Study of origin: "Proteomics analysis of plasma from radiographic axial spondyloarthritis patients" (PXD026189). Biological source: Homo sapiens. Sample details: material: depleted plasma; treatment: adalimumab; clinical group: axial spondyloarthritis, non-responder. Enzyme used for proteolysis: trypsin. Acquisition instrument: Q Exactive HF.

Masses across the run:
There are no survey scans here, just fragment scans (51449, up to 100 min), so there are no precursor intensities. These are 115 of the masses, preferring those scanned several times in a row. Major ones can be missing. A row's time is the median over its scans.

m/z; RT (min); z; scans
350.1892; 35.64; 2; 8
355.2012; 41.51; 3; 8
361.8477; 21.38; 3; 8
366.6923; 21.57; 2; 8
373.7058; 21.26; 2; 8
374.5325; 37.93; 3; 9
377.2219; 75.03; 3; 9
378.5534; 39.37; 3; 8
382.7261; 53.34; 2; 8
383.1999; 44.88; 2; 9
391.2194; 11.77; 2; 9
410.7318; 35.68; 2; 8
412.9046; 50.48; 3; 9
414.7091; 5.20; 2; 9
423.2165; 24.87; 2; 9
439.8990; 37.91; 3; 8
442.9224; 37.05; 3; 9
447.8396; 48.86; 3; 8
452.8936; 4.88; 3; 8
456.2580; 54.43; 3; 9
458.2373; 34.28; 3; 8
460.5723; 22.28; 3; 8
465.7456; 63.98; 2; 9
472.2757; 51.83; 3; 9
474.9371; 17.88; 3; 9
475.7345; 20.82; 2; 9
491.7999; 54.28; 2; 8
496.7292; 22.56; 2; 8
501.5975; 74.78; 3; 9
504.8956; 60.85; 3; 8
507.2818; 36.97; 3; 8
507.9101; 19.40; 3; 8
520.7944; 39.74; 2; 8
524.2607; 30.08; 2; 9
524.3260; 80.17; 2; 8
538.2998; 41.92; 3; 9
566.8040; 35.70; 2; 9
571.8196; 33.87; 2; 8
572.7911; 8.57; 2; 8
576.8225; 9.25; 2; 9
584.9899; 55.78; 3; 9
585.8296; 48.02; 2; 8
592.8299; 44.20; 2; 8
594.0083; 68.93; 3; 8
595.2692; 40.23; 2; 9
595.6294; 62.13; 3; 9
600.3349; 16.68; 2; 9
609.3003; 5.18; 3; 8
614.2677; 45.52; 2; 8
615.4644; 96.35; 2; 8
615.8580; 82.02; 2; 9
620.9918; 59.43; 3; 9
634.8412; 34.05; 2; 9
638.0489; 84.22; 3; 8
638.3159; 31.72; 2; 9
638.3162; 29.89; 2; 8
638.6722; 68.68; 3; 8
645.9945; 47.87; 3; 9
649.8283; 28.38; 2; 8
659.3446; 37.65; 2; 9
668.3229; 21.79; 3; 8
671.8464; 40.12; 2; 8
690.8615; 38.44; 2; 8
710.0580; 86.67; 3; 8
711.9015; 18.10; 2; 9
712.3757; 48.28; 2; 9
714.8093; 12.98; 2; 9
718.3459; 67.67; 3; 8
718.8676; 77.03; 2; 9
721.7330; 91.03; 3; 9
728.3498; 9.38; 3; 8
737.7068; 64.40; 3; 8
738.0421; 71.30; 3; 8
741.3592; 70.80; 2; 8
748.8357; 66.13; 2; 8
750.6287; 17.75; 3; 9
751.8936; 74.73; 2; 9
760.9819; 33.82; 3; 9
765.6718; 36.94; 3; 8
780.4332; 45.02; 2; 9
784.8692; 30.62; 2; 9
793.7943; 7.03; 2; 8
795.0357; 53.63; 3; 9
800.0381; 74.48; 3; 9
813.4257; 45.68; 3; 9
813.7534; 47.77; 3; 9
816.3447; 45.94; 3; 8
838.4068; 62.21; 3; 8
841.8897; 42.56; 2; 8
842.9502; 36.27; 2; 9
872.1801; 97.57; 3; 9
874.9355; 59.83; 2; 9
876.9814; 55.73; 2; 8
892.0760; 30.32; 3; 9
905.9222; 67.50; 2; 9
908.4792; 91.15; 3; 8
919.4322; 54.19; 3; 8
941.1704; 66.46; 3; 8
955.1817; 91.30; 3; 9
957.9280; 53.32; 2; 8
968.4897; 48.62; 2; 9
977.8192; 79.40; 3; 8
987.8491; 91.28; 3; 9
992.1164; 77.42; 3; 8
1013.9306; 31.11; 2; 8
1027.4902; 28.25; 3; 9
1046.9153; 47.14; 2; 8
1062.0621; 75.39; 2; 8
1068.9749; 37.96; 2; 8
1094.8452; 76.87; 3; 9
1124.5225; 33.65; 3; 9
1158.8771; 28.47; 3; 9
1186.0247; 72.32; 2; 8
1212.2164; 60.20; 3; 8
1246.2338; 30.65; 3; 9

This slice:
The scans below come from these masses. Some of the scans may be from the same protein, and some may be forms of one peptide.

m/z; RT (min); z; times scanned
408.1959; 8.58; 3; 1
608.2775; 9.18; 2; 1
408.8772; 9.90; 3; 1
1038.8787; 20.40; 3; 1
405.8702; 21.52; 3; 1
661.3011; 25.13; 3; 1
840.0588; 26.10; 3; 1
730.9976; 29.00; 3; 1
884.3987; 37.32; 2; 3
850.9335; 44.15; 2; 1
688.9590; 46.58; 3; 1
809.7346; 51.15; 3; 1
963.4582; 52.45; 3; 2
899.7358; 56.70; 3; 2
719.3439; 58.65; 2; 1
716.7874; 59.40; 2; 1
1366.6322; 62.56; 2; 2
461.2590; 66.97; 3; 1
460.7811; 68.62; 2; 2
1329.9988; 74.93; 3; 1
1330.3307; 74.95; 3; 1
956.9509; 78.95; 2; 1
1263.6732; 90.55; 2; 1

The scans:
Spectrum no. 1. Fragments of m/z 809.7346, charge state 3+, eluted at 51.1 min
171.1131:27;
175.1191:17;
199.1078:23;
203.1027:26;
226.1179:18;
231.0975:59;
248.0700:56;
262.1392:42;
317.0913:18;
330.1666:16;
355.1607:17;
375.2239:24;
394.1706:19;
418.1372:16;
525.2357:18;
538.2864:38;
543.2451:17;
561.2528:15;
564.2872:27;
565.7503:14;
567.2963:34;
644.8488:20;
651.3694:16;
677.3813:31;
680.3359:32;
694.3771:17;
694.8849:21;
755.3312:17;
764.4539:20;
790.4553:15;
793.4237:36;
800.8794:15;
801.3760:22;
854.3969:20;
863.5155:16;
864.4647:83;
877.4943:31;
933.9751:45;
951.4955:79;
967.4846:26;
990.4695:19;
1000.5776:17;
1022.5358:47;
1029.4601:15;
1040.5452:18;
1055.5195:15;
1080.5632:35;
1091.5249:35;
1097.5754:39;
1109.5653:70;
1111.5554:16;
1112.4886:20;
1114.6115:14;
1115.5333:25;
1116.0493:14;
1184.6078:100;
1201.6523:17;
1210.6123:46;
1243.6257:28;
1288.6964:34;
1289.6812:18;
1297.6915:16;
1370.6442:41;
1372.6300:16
Assignments: 175.1191 [y1]; 564.2872 [y4]; 677.3813 [y5]; 790.4553 [y6]; 877.4943 [y7]; 1040.5452 [y8]; 1097.5754 [y9]; 1184.6078 [y10]; 1297.6915 [y11]; 933.9751 [y16²⁺]; 199.1078 [b2]; 561.2528 [b6]; 1029.4601 [b10]; 1022.5358 [y8-H2O]; 1080.5632 [y9-NH3]; 355.1607 [b4-H2O]; 543.2451 [b6-H2O]; 1112.4886 [b11-H2O]; 171.1131 [a2]
Hits:
#1 TPSSSTPQENTISGYSLLTC[Carbamidomethyl]KR, 99%
From: Plasma kallikrein (KLKB1, P03952)

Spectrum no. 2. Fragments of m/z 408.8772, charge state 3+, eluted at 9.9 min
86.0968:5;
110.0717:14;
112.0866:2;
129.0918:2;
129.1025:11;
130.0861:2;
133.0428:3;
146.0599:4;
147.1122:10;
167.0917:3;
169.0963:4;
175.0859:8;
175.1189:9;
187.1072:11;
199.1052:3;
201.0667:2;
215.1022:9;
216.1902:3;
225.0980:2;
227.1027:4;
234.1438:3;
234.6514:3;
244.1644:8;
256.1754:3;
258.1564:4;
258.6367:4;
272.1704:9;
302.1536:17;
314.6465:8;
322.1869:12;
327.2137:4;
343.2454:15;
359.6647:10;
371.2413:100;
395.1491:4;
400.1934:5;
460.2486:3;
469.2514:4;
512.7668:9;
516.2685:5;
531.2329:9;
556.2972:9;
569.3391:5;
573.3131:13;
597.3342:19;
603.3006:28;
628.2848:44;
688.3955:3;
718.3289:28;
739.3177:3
Assignments: 147.1122 [y1]; 234.1438 [y2]; 531.2329 [y4]; 628.2848 [y5]; 314.6465 [y5²⁺]; 258.1564 [b2]; 371.2413 [b3]; 234.6514 [b4²⁺]; 597.3342 [b5]; 129.1025 [y1-H2O]; 130.0861 [y1-NH3]; 739.3177 [y6-H2O]; 343.2454 [a3]; 569.3391 [a5]; 199.1052 [internal PE-CO]; 225.0980 [internal HS]; 227.1027 [internal PE]; 395.1491 [internal PC[Carbamidomethyl]H]; 86.0968 [L/I immonium]; 110.0717 [H immonium]; 112.0866 [R-NH3 immonium]; 133.0428 [C(cam) immonium]
Hits:
#1 RTLPEPC[Carbamidomethyl]HSK, 99%
From: Plasma kallikrein (KLKB1, P03952)

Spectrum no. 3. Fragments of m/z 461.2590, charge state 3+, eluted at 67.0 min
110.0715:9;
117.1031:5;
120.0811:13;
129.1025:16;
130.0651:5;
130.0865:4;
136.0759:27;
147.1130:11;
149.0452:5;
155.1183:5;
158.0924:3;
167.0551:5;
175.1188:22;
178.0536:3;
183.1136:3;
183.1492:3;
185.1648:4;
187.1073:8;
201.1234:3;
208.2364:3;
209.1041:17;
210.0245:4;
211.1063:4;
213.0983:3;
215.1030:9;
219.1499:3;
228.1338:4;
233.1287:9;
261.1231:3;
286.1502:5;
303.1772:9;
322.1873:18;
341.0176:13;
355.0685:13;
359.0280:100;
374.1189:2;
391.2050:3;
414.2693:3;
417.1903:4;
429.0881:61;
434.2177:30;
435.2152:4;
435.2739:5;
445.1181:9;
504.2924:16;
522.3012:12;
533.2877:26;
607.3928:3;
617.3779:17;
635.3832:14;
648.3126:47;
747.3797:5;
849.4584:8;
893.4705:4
Assignments: 175.1188 [y1]; 303.1772 [y2]; 434.2177 [y3]; 533.2877 [y4]; 648.3126 [y5]; 747.3797 [y6]; 209.1041 [b2]; 322.1873 [b3]; 435.2739 [b4]; 522.3012 [b5]; 635.3832 [b6]; 158.0924 [y1-NH3]; 286.1502 [y2-NH3]; 417.1903 [y3-NH3]; 504.2924 [b5-H2O]; 617.3779 [b6-H2O]; 607.3928 [a6]; 183.1136 [internal LS-H2O]; 187.1073 [internal VD-CO]; 201.1234 [internal LS]; 215.1030 [internal VD]; 110.0715 [H immonium]
Hits:
#1 AHLLSLVDVMQR, 99%
From: von Willebrand factor (VWF, P04275)

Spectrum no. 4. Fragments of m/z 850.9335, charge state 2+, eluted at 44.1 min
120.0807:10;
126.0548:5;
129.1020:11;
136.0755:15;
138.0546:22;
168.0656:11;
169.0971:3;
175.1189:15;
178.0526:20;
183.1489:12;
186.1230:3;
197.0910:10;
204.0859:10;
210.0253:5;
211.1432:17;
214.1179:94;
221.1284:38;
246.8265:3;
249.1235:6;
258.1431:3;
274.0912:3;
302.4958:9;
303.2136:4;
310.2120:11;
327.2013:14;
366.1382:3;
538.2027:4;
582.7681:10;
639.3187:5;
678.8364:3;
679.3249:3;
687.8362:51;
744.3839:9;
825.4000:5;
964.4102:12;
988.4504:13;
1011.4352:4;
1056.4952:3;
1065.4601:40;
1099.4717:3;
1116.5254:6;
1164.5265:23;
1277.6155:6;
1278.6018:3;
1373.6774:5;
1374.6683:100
Assignments: 175.1189 [y1]; 303.2136 [y2]; 964.4102 [y7]; 1065.4601 [y8]; 1164.5265 [y9]; 582.7681 [y9²⁺]; 1277.6155 [y10]; 639.3187 [y10²⁺]; 1374.6683 [y11]; 687.8362 [y11²⁺]; 744.3839 [y12²⁺]; 214.1179 [b2]; 327.2013 [b3]; 678.8364 [y11-H2O²⁺]; 679.3249 [y11-NH3²⁺]; 197.0910 [b2-NH3]; 186.1230 [a2]; 183.1489 [internal IP-CO]; 211.1432 [internal IP]; 258.1431 [internal Q[Deamidated]K]; 310.2120 [internal PLV]
Hits:
#1 VNIPLVTNEEC[Carbamidomethyl]Q[Deamidated]KR, 65%
#2 VNIPLVTN[Deamidated]EEC[Carbamidomethyl]QKR, 30%
The peaks do not settle the modification site.
From: Plasma kallikrein (KLKB1, P03952)

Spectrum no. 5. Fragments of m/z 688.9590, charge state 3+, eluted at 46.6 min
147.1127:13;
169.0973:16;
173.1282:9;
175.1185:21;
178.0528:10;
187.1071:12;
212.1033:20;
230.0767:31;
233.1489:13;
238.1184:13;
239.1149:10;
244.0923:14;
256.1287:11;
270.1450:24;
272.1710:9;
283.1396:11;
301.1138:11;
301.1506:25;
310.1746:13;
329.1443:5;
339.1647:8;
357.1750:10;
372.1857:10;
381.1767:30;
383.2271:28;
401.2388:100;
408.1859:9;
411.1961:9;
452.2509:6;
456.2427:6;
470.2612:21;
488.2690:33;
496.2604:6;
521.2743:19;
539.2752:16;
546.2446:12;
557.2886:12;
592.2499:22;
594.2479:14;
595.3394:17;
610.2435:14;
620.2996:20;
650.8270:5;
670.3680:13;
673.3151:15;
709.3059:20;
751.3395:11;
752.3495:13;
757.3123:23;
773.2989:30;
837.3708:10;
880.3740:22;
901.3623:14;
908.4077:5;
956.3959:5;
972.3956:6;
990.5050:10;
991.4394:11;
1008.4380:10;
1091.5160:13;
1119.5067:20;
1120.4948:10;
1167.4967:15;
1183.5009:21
Assignments: 175.1185 [y1]; 610.2435 [y4]; 773.2989 [y5]; 901.3623 [y6]; 972.3956 [y7]; 1183.5009 [y9]; 592.2499 [y9²⁺]; 230.0767 [b3]; 329.1443 [b4]; 546.2446 [y4-CH4SO]; 709.3059 [y5-CH4SO]; 301.1506 [a4]
Hits:
#1 GGDVASMYTPNAQYC[Carbamidomethyl]QM[Oxidation]R, 90%
From: Plasma kallikrein (KLKB1, P03952)

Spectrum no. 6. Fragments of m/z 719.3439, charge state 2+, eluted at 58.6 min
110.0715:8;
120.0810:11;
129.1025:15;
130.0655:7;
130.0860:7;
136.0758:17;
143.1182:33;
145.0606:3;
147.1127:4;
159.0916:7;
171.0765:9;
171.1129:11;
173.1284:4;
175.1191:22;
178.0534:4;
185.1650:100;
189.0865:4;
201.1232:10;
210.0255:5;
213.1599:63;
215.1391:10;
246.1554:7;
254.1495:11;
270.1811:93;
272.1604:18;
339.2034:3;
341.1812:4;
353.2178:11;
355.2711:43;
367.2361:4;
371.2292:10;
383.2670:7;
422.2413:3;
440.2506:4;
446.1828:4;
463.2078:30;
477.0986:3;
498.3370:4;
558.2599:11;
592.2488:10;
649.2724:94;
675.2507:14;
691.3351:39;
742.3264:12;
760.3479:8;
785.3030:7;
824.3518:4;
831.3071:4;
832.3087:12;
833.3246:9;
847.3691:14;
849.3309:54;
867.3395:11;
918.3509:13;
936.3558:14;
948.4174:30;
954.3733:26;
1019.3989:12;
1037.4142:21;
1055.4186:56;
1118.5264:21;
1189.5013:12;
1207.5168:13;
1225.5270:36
Assignments: 175.1191 [y1]; 246.1554 [y2]; 463.2078 [y4]; 592.2488 [y5]; 649.2724 [y6]; 867.3395 [y7]; 954.3733 [y8]; 1055.4186 [y9]; 1225.5270 [y11]; 213.1599 [b2]; 270.1811 [b3]; 383.2670 [b4]; 446.1828 [y4-NH3]; 849.3309 [y7-H2O]; 936.3558 [y8-H2O]; 1037.4142 [y9-H2O]; 1207.5168 [y11-H2O]; 185.1650 [a2]; 355.2711 [a4]; 143.1182 [internal GI-CO]; 171.0765 [internal TS-H2O]; 171.1129 [internal GI]; 189.0865 [internal TS]; 215.1391 [internal IT]; 254.1495 [internal GIT-H2O]; 272.1604 [internal GIT]; 371.2292 [internal VGIT]; 159.0916 [W immonium]
Hits:
#1 LVGITSW[Dioxidation]GEGC[Carbamidomethyl]AR, 90%
From: Plasma kallikrein (KLKB1, P03952)

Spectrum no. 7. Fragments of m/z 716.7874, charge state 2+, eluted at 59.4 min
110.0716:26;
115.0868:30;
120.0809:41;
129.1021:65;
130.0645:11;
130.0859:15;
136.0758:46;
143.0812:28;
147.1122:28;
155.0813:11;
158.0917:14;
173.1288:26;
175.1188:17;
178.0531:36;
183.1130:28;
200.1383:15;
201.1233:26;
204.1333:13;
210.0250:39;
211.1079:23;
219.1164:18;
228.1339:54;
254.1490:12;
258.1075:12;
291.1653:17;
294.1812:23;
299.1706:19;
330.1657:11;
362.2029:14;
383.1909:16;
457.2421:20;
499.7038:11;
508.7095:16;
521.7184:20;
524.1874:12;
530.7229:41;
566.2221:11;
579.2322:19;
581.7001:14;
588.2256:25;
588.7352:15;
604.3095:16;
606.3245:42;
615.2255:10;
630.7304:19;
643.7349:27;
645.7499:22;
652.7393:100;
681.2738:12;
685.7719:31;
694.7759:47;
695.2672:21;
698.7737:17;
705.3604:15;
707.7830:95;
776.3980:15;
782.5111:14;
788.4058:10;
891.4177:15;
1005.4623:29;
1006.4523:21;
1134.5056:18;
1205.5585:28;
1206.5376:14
Assignments: 147.1122 [y1]; 204.1333 [y2]; 291.1653 [y3]; 362.2029 [y4]; 606.3245 [y6]; 645.7499 [y11²⁺]; 681.2738 [y12²⁺]; 143.0812 [b2]; 258.1075 [b3]; 129.1021 [y1-H2O]; 130.0859 [y1-NH3]; 1005.4623 [y9-NH3]; 579.2322 [y10-H2O²⁺]; 115.0868 [a2]; 707.7830 [precursor-H2O²⁺]; 120.0809 [F immonium]
Hits:
#1 AADDTWEPFASGK with a calcium ion in place of two protons (+37.947 Da); the site is not settled, 90%
From: Transthyretin (TTR, P02766)

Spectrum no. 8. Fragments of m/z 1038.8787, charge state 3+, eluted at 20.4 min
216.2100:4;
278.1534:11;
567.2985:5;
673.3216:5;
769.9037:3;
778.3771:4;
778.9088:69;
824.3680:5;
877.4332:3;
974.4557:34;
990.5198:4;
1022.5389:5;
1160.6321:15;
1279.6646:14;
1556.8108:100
Assignments: none made
Hits: no peptide assigned

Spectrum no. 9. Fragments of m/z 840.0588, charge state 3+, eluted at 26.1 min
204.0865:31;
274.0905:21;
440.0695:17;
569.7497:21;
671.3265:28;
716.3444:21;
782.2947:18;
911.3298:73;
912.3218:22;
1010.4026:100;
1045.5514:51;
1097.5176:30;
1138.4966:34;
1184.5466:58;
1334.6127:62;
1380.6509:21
Assignments: 782.2947 [y6]; 911.3298 [y7]; 1010.4026 [y8]; 1138.4966 [y9]; 569.7497 [y9²⁺]; 1334.6127 [y11]; 671.3265 [b6]; 1097.5176 [b10]; 1184.5466 [b11]; 1380.6509 [b13]
Hits:
#1 GLRPSC[Carbamidomethyl]PNSQSPVKVEETC[Carbamidomethyl]GC[Carbamidomethyl]R, 90%
From: von Willebrand factor (VWF, P04275)

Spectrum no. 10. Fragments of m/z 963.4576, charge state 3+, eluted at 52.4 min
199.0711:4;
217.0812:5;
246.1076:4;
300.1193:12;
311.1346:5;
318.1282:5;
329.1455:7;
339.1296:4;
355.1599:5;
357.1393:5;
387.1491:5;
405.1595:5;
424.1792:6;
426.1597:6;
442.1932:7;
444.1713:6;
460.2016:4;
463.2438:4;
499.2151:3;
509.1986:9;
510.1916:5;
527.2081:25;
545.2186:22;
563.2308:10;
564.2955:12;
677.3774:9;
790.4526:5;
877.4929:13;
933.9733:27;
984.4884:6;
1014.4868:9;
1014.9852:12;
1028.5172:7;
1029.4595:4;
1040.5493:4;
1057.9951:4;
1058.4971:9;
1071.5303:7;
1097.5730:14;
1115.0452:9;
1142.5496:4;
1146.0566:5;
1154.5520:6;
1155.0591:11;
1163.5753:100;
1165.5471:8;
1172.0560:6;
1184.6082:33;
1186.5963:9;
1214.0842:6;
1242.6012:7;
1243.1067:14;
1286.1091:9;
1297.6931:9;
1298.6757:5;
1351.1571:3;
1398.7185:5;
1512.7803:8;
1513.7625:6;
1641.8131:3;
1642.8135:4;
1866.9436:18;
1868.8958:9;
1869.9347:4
Relative to scan 1, this peptide measures about 461.17 Da heavier. The peaks in common include scan 1's y5, y6, y7, y8, y9, y10, y11 and y16²⁺.
Assignments: 463.2438 [y3]; 564.2955 [y4]; 677.3774 [y5]; 790.4526 [y6]; 877.4929 [y7]; 1040.5493 [y8]; 1097.5730 [y9]; 1184.6082 [y10]; 1297.6931 [y11]; 1398.7185 [y12]; 1512.7803 [y13]; 1641.8131 [y14]; 1866.9436 [y16]; 933.9733 [y16²⁺]; 984.4884 [y17²⁺]; 1071.5303 [y19²⁺]; 1115.0452 [y20²⁺]; 1163.5753 [y21²⁺]; 1214.0842 [y22²⁺]; 1242.6012 [y23²⁺]; 1286.1091 [y24²⁺]; 318.1282 [b3]; 405.1595 [b4]; 563.2308 [b6]; 1154.5520 [y21-H2O²⁺]; 1155.0591 [y21-NH3²⁺]; 300.1193 [b3-H2O]; 387.1491 [b4-H2O]; 444.1713 [b5-H2O]; 545.2186 [b6-H2O]; 199.0711 [internal SE-H2O]; 217.0812 [internal SE]; 246.1076 [internal SGT]; 355.1599 [internal PQE]; 460.2016 [internal PSSST]; 1243.1067 [y23²⁺+i]; 1642.8135 [y14+i]
Hits:
#1 TSESGTPSSSTPQENTISGYSLLTC[Carbamidomethyl]KR, 99%
From: Plasma kallikrein (KLKB1, P03952)

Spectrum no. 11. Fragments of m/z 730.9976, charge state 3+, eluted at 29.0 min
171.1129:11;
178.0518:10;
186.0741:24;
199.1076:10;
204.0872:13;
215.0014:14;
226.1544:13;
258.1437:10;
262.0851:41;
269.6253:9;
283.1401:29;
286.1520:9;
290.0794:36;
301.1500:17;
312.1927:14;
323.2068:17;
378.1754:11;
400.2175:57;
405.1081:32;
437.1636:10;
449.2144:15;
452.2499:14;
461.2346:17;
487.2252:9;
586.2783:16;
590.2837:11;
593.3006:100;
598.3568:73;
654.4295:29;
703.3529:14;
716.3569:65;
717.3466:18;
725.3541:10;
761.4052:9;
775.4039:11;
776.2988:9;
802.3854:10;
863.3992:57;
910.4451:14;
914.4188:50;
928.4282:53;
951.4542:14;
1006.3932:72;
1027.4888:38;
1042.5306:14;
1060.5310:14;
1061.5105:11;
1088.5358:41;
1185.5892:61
Assignments: 461.2346 [y4]; 590.2837 [y5]; 703.3529 [y6]; 863.3992 [y7]; 1088.5358 [y9]; 1185.5892 [y10]; 593.3006 [y10²⁺]; 951.4542 [y16²⁺]; 290.0794 [b2]; 405.1081 [b3]; 776.2988 [b6]; 1006.3932 [b8]; 258.1437 [y2-H2O]; 262.0851 [a2]; 226.1544 [internal PK]; 301.1500 [internal DGK]; 323.2068 [internal PPK]; 452.2499 [internal EPPK]; 487.2252 [internal DGKW]
Hits:
#1 C[Carbamidomethyl]EDGKWTEPPKC[Carbamidomethyl]IEGQEK, 99%
From: Coagulation factor XIII B chain (F13B, P05160)

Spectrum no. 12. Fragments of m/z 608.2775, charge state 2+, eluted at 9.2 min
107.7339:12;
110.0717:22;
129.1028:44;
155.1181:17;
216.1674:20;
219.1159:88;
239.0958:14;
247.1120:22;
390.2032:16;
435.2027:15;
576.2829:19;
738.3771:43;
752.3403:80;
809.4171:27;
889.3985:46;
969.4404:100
Assignments: 390.2032 [y4]; 738.3771 [y7]; 809.4171 [y8]; 969.4404 [y9]; 247.1120 [b2]; 129.1028 [y1-H2O]; 219.1159 [a2]; 576.2829 [precursor-CH4SO²⁺]
Hits:
#1 M[Oxidation]VC[Carbamidomethyl]AGYKEGGK, 90%
From: Plasma kallikrein (KLKB1, P03952)

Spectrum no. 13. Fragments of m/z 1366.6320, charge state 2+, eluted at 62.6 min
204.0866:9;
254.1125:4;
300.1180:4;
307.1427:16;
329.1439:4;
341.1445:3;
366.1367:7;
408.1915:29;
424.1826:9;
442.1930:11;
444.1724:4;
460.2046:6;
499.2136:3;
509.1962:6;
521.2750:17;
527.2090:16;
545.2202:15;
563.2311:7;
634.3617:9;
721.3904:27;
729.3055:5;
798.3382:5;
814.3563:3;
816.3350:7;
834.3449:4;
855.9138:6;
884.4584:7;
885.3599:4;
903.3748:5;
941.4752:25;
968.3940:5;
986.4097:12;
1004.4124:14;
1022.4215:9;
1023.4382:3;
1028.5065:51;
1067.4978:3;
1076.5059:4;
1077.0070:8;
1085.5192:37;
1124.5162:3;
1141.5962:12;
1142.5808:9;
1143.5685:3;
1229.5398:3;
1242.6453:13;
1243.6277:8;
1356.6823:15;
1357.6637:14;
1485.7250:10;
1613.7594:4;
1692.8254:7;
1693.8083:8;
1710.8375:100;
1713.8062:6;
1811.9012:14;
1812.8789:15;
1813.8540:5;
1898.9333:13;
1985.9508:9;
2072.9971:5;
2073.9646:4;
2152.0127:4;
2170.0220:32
Compared with scan 10, this peptide measures about 156.10 Da lighter. The peaks in common include scan 10's b6. Moved by the same mass: scan 10's y3 to 307.1427 (y2 here), y4 to 408.1915 (y3 here), y5 to 521.2750 (y4 here), y6 to 634.3617 (y5 here), y7 to 721.3904 (y6 here).
Assignments: 307.1427 [y2]; 408.1915 [y3]; 521.2750 [y4]; 634.3617 [y5]; 721.3904 [y6]; 884.4584 [y7]; 941.4752 [y8]; 1028.5065 [y9]; 1141.5962 [y10]; 1242.6453 [y11]; 1356.6823 [y12]; 1485.7250 [y13]; 1613.7594 [y14]; 1710.8375 [y15]; 855.9138 [y15²⁺]; 1811.9012 [y16]; 1898.9333 [y17]; 1985.9508 [y18]; 2072.9971 [y19]; 2170.0220 [y20]; 1085.5192 [y20²⁺]; 563.2311 [b6]; 834.3449 [b9]; 1022.4215 [b11]; 1692.8254 [y15-H2O]; 1693.8083 [y15-NH3]; 2152.0127 [y20-H2O]; 1076.5059 [y20-H2O²⁺]; 1077.0070 [y20-NH3²⁺]; 300.1180 [b3-H2O]; 444.1724 [b5-H2O]; 545.2202 [b6-H2O]; 729.3055 [b8-H2O]; 816.3350 [b9-H2O]; 903.3748 [b10-H2O]; 1004.4124 [b11-H2O]; 1229.5398 [b13-H2O]; 460.2046 [internal PSSST]
Hits:
#1 TSESGTPSSSTPQENTISGYSLLTC[Carbamidomethyl]K, 99%
From: Plasma kallikrein (KLKB1, P03952)

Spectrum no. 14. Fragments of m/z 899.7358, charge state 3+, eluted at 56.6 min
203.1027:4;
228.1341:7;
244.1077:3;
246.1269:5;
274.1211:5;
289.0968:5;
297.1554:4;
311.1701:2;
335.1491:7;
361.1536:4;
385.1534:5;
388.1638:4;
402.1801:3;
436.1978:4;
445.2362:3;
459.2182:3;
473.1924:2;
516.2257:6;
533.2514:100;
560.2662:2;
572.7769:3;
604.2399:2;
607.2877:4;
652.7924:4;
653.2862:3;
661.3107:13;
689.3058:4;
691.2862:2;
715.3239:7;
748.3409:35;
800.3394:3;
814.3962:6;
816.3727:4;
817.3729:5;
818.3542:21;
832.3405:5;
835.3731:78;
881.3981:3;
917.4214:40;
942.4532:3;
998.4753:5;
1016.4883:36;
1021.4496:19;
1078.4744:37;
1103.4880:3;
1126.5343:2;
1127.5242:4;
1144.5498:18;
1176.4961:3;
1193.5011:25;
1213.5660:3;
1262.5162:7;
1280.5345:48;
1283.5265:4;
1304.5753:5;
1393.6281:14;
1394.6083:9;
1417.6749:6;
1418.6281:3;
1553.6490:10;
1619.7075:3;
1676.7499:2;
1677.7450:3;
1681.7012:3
Assignments: 335.1491 [y2]; 436.1978 [y3]; 533.2514 [y4]; 661.3107 [y5]; 748.3409 [y6]; 835.3731 [y7]; 1021.4496 [y8]; 1078.4744 [y9]; 1193.5011 [y10]; 1280.5345 [y11]; 1393.6281 [y12]; 1553.6490 [y13]; 1681.7012 [y14]; 203.1027 [b2]; 445.2362 [b5]; 560.2662 [b6]; 689.3058 [b7]; 818.3542 [b8]; 917.4214 [b9]; 459.2182 [b9²⁺]; 1016.4883 [b10]; 1144.5498 [b11]; 572.7769 [b11²⁺]; 1304.5753 [b12]; 652.7924 [b12²⁺]; 1417.6749 [b13]; 1619.7075 [b15]; 1676.7499 [b16]; 516.2257 [y4-NH3]; 817.3729 [y7-H2O]; 1262.5162 [y11-H2O]; 800.3394 [b8-H2O]; 998.4753 [b10-H2O]; 1126.5343 [b11-H2O]; 1127.5242 [b11-NH3]; 228.1341 [internal VQ]; 244.1077 [internal GW]; 246.1269 [internal C[Carbamidomethyl]L-CO]; 274.1211 [internal C[Carbamidomethyl]L]; 289.0968 [internal QC[Carbamidomethyl]]; 361.1536 [internal C[Carbamidomethyl]LS]; 388.1638 [internal VQC[Carbamidomethyl]]; 402.1801 [internal QC[Carbamidomethyl]L]; 1677.7450 [b16+i]
Hits:
#1 TTGGKDEEVVQC[Carbamidomethyl]LSDGWSSQPTC[Carbamidomethyl]R, 99%
From: Coagulation factor XIII B chain (F13B, P05160)

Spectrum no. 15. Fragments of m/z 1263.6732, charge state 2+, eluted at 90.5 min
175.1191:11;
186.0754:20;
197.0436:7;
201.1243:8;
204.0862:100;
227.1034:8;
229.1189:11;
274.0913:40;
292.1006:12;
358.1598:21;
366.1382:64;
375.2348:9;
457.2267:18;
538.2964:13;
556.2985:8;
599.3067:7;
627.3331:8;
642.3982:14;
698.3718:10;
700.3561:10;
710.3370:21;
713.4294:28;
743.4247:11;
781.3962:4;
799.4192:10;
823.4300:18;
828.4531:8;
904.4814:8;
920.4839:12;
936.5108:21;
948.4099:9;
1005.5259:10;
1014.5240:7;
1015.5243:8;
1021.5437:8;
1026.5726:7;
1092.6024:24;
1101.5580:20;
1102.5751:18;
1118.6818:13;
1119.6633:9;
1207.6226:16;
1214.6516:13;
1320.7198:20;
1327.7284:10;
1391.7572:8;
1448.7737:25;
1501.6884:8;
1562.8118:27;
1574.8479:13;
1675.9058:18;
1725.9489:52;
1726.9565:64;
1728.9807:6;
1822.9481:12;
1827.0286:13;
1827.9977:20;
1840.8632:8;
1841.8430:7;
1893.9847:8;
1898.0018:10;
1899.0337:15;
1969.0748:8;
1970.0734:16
Assignments: 175.1191 [y1]; 375.2348 [y3]; 538.2964 [y4]; 710.3370 [y6]; 823.4300 [y7]; 936.5108 [y8]; 1092.6024 [y10]; 1207.6226 [y11]; 1320.7198 [y12]; 1391.7572 [y13]; 1448.7737 [y14]; 1562.8118 [y15]; 1675.9058 [y16]; 1822.9481 [y17]; 1893.9847 [y18]
Hits:
#1 ASLLTM[Oxidation]AFLNGALDGVILGDYLSR, 99%
From: N-acetylmuramoyl-L-alanine amidase (PGLYRP2, Q96PD5)

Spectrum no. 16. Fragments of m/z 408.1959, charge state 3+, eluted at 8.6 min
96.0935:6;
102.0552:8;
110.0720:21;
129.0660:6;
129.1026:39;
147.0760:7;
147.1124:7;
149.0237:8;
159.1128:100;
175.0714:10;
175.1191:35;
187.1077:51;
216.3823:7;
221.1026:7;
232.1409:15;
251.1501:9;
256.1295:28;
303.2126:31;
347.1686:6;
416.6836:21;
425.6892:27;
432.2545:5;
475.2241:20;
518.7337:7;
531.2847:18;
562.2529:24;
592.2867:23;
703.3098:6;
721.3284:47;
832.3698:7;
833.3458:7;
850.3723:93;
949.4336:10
Assignments: 175.1191 [y1]; 303.2126 [y2]; 432.2545 [y3]; 592.2867 [y4]; 721.3284 [y5]; 850.3723 [y6]; 425.6892 [y6²⁺]; 949.4336 [y7]; 475.2241 [y7²⁺]; 518.7337 [y8²⁺]; 562.2529 [y9²⁺]; 187.1077 [b2]; 703.3098 [y5-H2O]; 832.3698 [y6-H2O]; 833.3458 [y6-NH3]; 416.6836 [y6-H2O²⁺]; 256.1295 [b3-H2O]; 159.1128 [a2]; 147.0760 [internal SS-CO]; 175.0714 [internal SS]; 102.0552 [E immonium]
Hits:
#1 VSSVEEC[Carbamidomethyl]Q[Deamidated]KR, 99%
From: Plasma kallikrein (KLKB1, P03952)

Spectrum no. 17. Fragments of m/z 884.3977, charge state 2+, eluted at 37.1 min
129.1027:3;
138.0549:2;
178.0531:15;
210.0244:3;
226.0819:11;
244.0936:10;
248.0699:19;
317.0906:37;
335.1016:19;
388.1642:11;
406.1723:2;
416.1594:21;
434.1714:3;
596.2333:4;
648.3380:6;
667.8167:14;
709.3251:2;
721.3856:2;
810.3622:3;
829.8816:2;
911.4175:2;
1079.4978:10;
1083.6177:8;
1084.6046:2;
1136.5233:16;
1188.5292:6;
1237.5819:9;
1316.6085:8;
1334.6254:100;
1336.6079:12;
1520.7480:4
Assignments: 596.2333 [y5]; 709.3251 [y6]; 810.3622 [y7]; 911.4175 [y8]; 1079.4978 [y10]; 1136.5233 [y11]; 1237.5819 [y12]; 1334.6254 [y13]; 667.8167 [y13²⁺]; 1520.7480 [y15]; 248.0699 [b2]; 335.1016 [b3]; 434.1714 [b4]; 129.1027 [y1-H2O]; 1316.6085 [y13-H2O]; 317.0906 [b3-H2O]; 416.1594 [b4-H2O]; 406.1723 [a4]
Hits:
#1 SC[Carbamidomethyl]SVPTGPATTIC[Carbamidomethyl]SSDK, 99%
From: Keratin-associated protein 3-2 (KRTAP3-2, Q9BYR7) (or a close relative), a common contaminant

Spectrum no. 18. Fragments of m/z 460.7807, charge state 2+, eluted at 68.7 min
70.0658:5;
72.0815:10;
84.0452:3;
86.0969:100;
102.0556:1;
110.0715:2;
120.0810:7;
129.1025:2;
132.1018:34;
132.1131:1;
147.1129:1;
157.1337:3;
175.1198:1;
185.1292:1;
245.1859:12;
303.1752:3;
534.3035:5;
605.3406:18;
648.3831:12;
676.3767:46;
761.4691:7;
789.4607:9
Assignments: 132.1018 [y1]; 245.1859 [y2]; 534.3035 [b4]; 605.3406 [b5]; 303.1752 [b5²⁺]; 676.3767 [b6]; 789.4607 [b7]; 648.3831 [a6]; 761.4691 [a7]; 157.1337 [internal IA-CO]; 185.1292 [internal IA]; 86.0969 [L/I immonium]
Hits:
#1 RYTIAALL, 98%
From: Transthyretin (TTR, P02766)

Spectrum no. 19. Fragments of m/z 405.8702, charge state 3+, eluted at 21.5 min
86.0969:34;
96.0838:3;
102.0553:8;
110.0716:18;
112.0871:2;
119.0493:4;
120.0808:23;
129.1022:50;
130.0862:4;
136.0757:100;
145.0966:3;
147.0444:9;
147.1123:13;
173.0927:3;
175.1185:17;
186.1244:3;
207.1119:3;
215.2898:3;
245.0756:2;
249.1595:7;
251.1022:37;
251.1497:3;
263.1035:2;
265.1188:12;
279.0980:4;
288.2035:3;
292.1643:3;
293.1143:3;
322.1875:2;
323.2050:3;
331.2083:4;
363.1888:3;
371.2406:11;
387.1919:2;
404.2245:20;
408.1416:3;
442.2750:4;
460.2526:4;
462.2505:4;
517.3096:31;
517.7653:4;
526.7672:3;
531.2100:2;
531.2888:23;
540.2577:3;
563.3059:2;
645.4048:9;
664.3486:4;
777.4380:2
Assignments: 175.1185 [y1]; 404.2245 [y3]; 517.3096 [y4]; 645.4048 [y5]; 323.2050 [y5²⁺]; 462.2505 [y7²⁺]; 526.7672 [y8²⁺]; 293.1143 [b2]; 408.1416 [b3]; 517.7653 [y8-H2O²⁺]; 265.1188 [a2]; 245.0756 [internal Q[Deamidated]D]; 251.1022 [internal DY-CO]; 279.0980 [internal DY]; 292.1643 [internal YK]; 86.0969 [L/I immonium]; 112.0871 [R-NH3 immonium]; 136.0757 [Y immonium]
Hits:
#1 YQ[Deamidated]DYKITQR, 99%
From: Plasma kallikrein (KLKB1, P03952)

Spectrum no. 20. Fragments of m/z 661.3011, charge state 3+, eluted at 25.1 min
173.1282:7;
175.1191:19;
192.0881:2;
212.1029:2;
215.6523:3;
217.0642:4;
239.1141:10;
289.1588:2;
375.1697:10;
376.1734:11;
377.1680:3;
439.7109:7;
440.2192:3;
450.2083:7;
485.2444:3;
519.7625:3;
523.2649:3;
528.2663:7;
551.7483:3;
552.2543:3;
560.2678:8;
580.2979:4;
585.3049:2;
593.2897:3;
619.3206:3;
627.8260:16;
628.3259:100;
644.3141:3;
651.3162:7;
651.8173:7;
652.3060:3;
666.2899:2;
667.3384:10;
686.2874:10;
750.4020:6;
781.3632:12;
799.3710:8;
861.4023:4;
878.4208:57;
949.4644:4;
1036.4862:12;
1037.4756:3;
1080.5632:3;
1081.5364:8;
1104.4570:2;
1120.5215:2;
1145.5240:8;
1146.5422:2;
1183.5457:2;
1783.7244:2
Assignments: 175.1191 [y1]; 289.1588 [y2]; 523.2649 [y4]; 580.2979 [y5]; 667.3384 [y6]; 781.3632 [y7]; 878.4208 [y8]; 439.7109 [y8²⁺]; 949.4644 [y9]; 1036.4862 [y10]; 1183.5457 [y11]; 239.1141 [b2]; 686.2874 [b6]; 799.3710 [b7]; 1104.4570 [b10]; 861.4023 [y8-NH3]; 450.2083 [b5-H2O]; 212.1029 [internal PN]
Hits:
#1 HTASAW[Dioxidation]LM[Oxidation]SAPNSGPHNR, 90%
From: N-acetylmuramoyl-L-alanine amidase (PGLYRP2, Q96PD5)

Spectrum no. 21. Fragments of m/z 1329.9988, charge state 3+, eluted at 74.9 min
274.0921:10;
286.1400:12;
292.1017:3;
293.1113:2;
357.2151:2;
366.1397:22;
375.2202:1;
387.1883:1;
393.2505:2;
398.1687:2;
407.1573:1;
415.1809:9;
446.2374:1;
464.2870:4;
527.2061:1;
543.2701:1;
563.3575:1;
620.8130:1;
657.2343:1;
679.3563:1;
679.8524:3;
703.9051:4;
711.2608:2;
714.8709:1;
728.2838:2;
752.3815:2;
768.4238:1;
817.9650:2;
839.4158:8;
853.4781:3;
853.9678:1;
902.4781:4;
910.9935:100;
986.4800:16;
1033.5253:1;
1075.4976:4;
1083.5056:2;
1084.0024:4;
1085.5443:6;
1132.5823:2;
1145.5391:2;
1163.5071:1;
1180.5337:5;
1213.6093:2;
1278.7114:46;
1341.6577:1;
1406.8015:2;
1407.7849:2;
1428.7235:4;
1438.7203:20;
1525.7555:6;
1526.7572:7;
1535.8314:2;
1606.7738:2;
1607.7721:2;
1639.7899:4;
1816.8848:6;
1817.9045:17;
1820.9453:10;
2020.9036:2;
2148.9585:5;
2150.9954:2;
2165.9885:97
Assignments: none made
Hits: no confident match

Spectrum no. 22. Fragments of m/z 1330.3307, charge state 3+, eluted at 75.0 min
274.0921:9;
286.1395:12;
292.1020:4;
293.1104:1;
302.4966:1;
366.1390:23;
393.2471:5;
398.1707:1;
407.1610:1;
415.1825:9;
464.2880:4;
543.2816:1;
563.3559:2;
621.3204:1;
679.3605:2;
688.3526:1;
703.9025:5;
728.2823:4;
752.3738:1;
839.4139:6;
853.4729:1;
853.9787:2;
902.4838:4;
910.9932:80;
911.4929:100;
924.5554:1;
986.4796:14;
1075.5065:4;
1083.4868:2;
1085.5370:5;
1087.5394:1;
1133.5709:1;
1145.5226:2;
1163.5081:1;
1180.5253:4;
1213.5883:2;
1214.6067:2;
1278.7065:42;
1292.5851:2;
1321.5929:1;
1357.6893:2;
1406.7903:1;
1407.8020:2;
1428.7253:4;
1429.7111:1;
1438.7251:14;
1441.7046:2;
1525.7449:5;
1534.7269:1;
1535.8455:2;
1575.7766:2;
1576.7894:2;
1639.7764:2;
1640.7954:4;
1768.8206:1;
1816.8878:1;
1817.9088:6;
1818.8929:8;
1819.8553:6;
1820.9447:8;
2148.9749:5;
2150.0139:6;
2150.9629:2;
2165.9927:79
Assignments: none made
Hits: unidentified

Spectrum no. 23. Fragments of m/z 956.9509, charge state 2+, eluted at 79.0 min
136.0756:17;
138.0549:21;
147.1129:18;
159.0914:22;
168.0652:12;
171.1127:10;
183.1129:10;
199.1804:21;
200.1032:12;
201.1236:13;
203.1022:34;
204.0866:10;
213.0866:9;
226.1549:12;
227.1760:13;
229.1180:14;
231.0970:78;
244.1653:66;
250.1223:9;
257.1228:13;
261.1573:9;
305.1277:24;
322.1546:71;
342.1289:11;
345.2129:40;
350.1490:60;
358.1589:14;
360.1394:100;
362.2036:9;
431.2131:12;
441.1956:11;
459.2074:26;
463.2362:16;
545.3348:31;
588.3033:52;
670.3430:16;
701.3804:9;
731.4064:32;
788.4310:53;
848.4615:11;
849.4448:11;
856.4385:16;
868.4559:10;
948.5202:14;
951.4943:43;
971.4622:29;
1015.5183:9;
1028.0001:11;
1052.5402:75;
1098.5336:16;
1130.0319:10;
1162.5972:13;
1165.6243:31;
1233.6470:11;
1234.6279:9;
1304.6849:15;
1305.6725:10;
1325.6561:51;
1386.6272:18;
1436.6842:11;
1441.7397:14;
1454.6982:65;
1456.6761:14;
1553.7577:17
Assignments: 147.1129 [y1]; 244.1653 [y2]; 345.2129 [y3]; 545.3348 [y5]; 731.4064 [y6]; 788.4310 [y7]; 951.4943 [y8]; 1052.5402 [y9]; 1165.6243 [y10]; 1325.6561 [y11]; 1454.6982 [y12]; 1553.7577 [y13]; 231.0970 [b2]; 360.1394 [b3]; 459.2074 [b4]; 226.1549 [y2-H2O]; 1436.6842 [y12-H2O]; 213.0866 [b2-H2O]; 342.1289 [b3-H2O]; 441.1956 [b4-H2O]; 203.1022 [a2]; 431.2131 [a4]; 183.1129 [internal SL-H2O]; 201.1236 [internal SL]; 229.1180 [internal EV]; 358.1589 [internal EEV]; 136.0756 [Y immonium]; 159.0914 [W immonium]
Hits:
#1 TEEVEC[Carbamidomethyl]LTYGWSLTPK, 99%
From: Coagulation factor XIII B chain (F13B, P05160)
Probable co-eluting peptide: WYLFGM[Oxidation]GNEVDVHAAFFHGQALTNK [z=3] - 261.1573 [y2]; 350.1490 [b2]; 362.2036 [y3]; 463.2362 [b3]; 1162.5972 [y10]; 1441.7397 [y13]

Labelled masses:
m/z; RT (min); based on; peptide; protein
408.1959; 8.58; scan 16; VSSVEEC[Carbamidomethyl]Q[Deamidated]KR; KLKB1
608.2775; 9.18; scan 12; M[Oxidation]VC[Carbamidomethyl]AGYKEGGK; KLKB1
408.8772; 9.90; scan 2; RTLPEPC[Carbamidomethyl]HSK; KLKB1
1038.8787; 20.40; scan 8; no label; -
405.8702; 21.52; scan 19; YQ[Deamidated]DYKITQR; KLKB1
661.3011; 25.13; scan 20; HTASAW[Dioxidation]LM[Oxidation]SAPNSGPHNR; PGLYRP2
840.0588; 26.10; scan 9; GLRPSC[Carbamidomethyl]PNSQSPVKVEETC[Carbamidomethyl]GC[Carbamidomethyl]R; VWF
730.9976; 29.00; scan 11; C[Carbamidomethyl]EDGKWTEPPKC[Carbamidomethyl]IEGQEK; F13B
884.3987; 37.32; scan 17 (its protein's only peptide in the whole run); SC[Carbamidomethyl]SVPTGPATTIC[Carbamidomethyl]SSDK; KRTAP3-2 (or a close relative), a contaminant (rests on one peptide)
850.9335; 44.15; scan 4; VNIPLVTNEEC[Carbamidomethyl]Q[Deamidated]KR (site uncertain); KLKB1
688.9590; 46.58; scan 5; GGDVASMYTPNAQYC[Carbamidomethyl]QM[Oxidation]R; KLKB1
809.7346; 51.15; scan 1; TPSSSTPQENTISGYSLLTC[Carbamidomethyl]KR; KLKB1
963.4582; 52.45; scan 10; TSESGTPSSSTPQENTISGYSLLTC[Carbamidomethyl]KR; KLKB1
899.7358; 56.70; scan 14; TTGGKDEEVVQC[Carbamidomethyl]LSDGWSSQPTC[Carbamidomethyl]R; F13B
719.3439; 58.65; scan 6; LVGITSW[Dioxidation]GEGC[Carbamidomethyl]AR; KLKB1
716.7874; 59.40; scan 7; AADDTWEPFASGK with a calcium ion in place of two protons (+37.947 Da) (unlocalised); TTR
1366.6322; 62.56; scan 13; TSESGTPSSSTPQENTISGYSLLTC[Carbamidomethyl]K; KLKB1
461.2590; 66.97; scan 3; AHLLSLVDVMQR; VWF
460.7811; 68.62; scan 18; RYTIAALL; TTR
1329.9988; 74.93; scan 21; no label; -
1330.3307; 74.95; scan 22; no label; -
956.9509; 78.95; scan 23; TEEVEC[Carbamidomethyl]LTYGWSLTPK; F13B
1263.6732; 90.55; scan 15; ASLLTM[Oxidation]AFLNGALDGVILGDYLSR; PGLYRP2

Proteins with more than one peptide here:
- Scans 1, 2, 4, 5, 6, 10, 12, 13, 16 and 19: 10 peptides of Plasma kallikrein (KLKB1, P03952). These scans cover residues 33-50, 131-140, 260-295, 538-571 and 592-604 of its 638 residues.
- Scans 3 and 9: 2 peptides of von Willebrand factor (VWF, P04275). These scans cover residues 1752-1763 and 1922-1943 of its 2813 residues.
- Scans 7 and 18: 2 peptides of Transthyretin (TTR, P02766). These scans cover residues 56-68 and 124-131 of its 147 residues.
- Scans 11, 14 and 23: 3 peptides of Coagulation factor XIII B chain (F13B, P05160). These scans cover residues 124-147, 192-207 and 316-333 of its 661 residues.
- Scans 15 and 20: 2 peptides of N-acetylmuramoyl-L-alanine amidase (PGLYRP2, Q96PD5). These scans cover residues 48-65 and 265-288 of its 576 residues.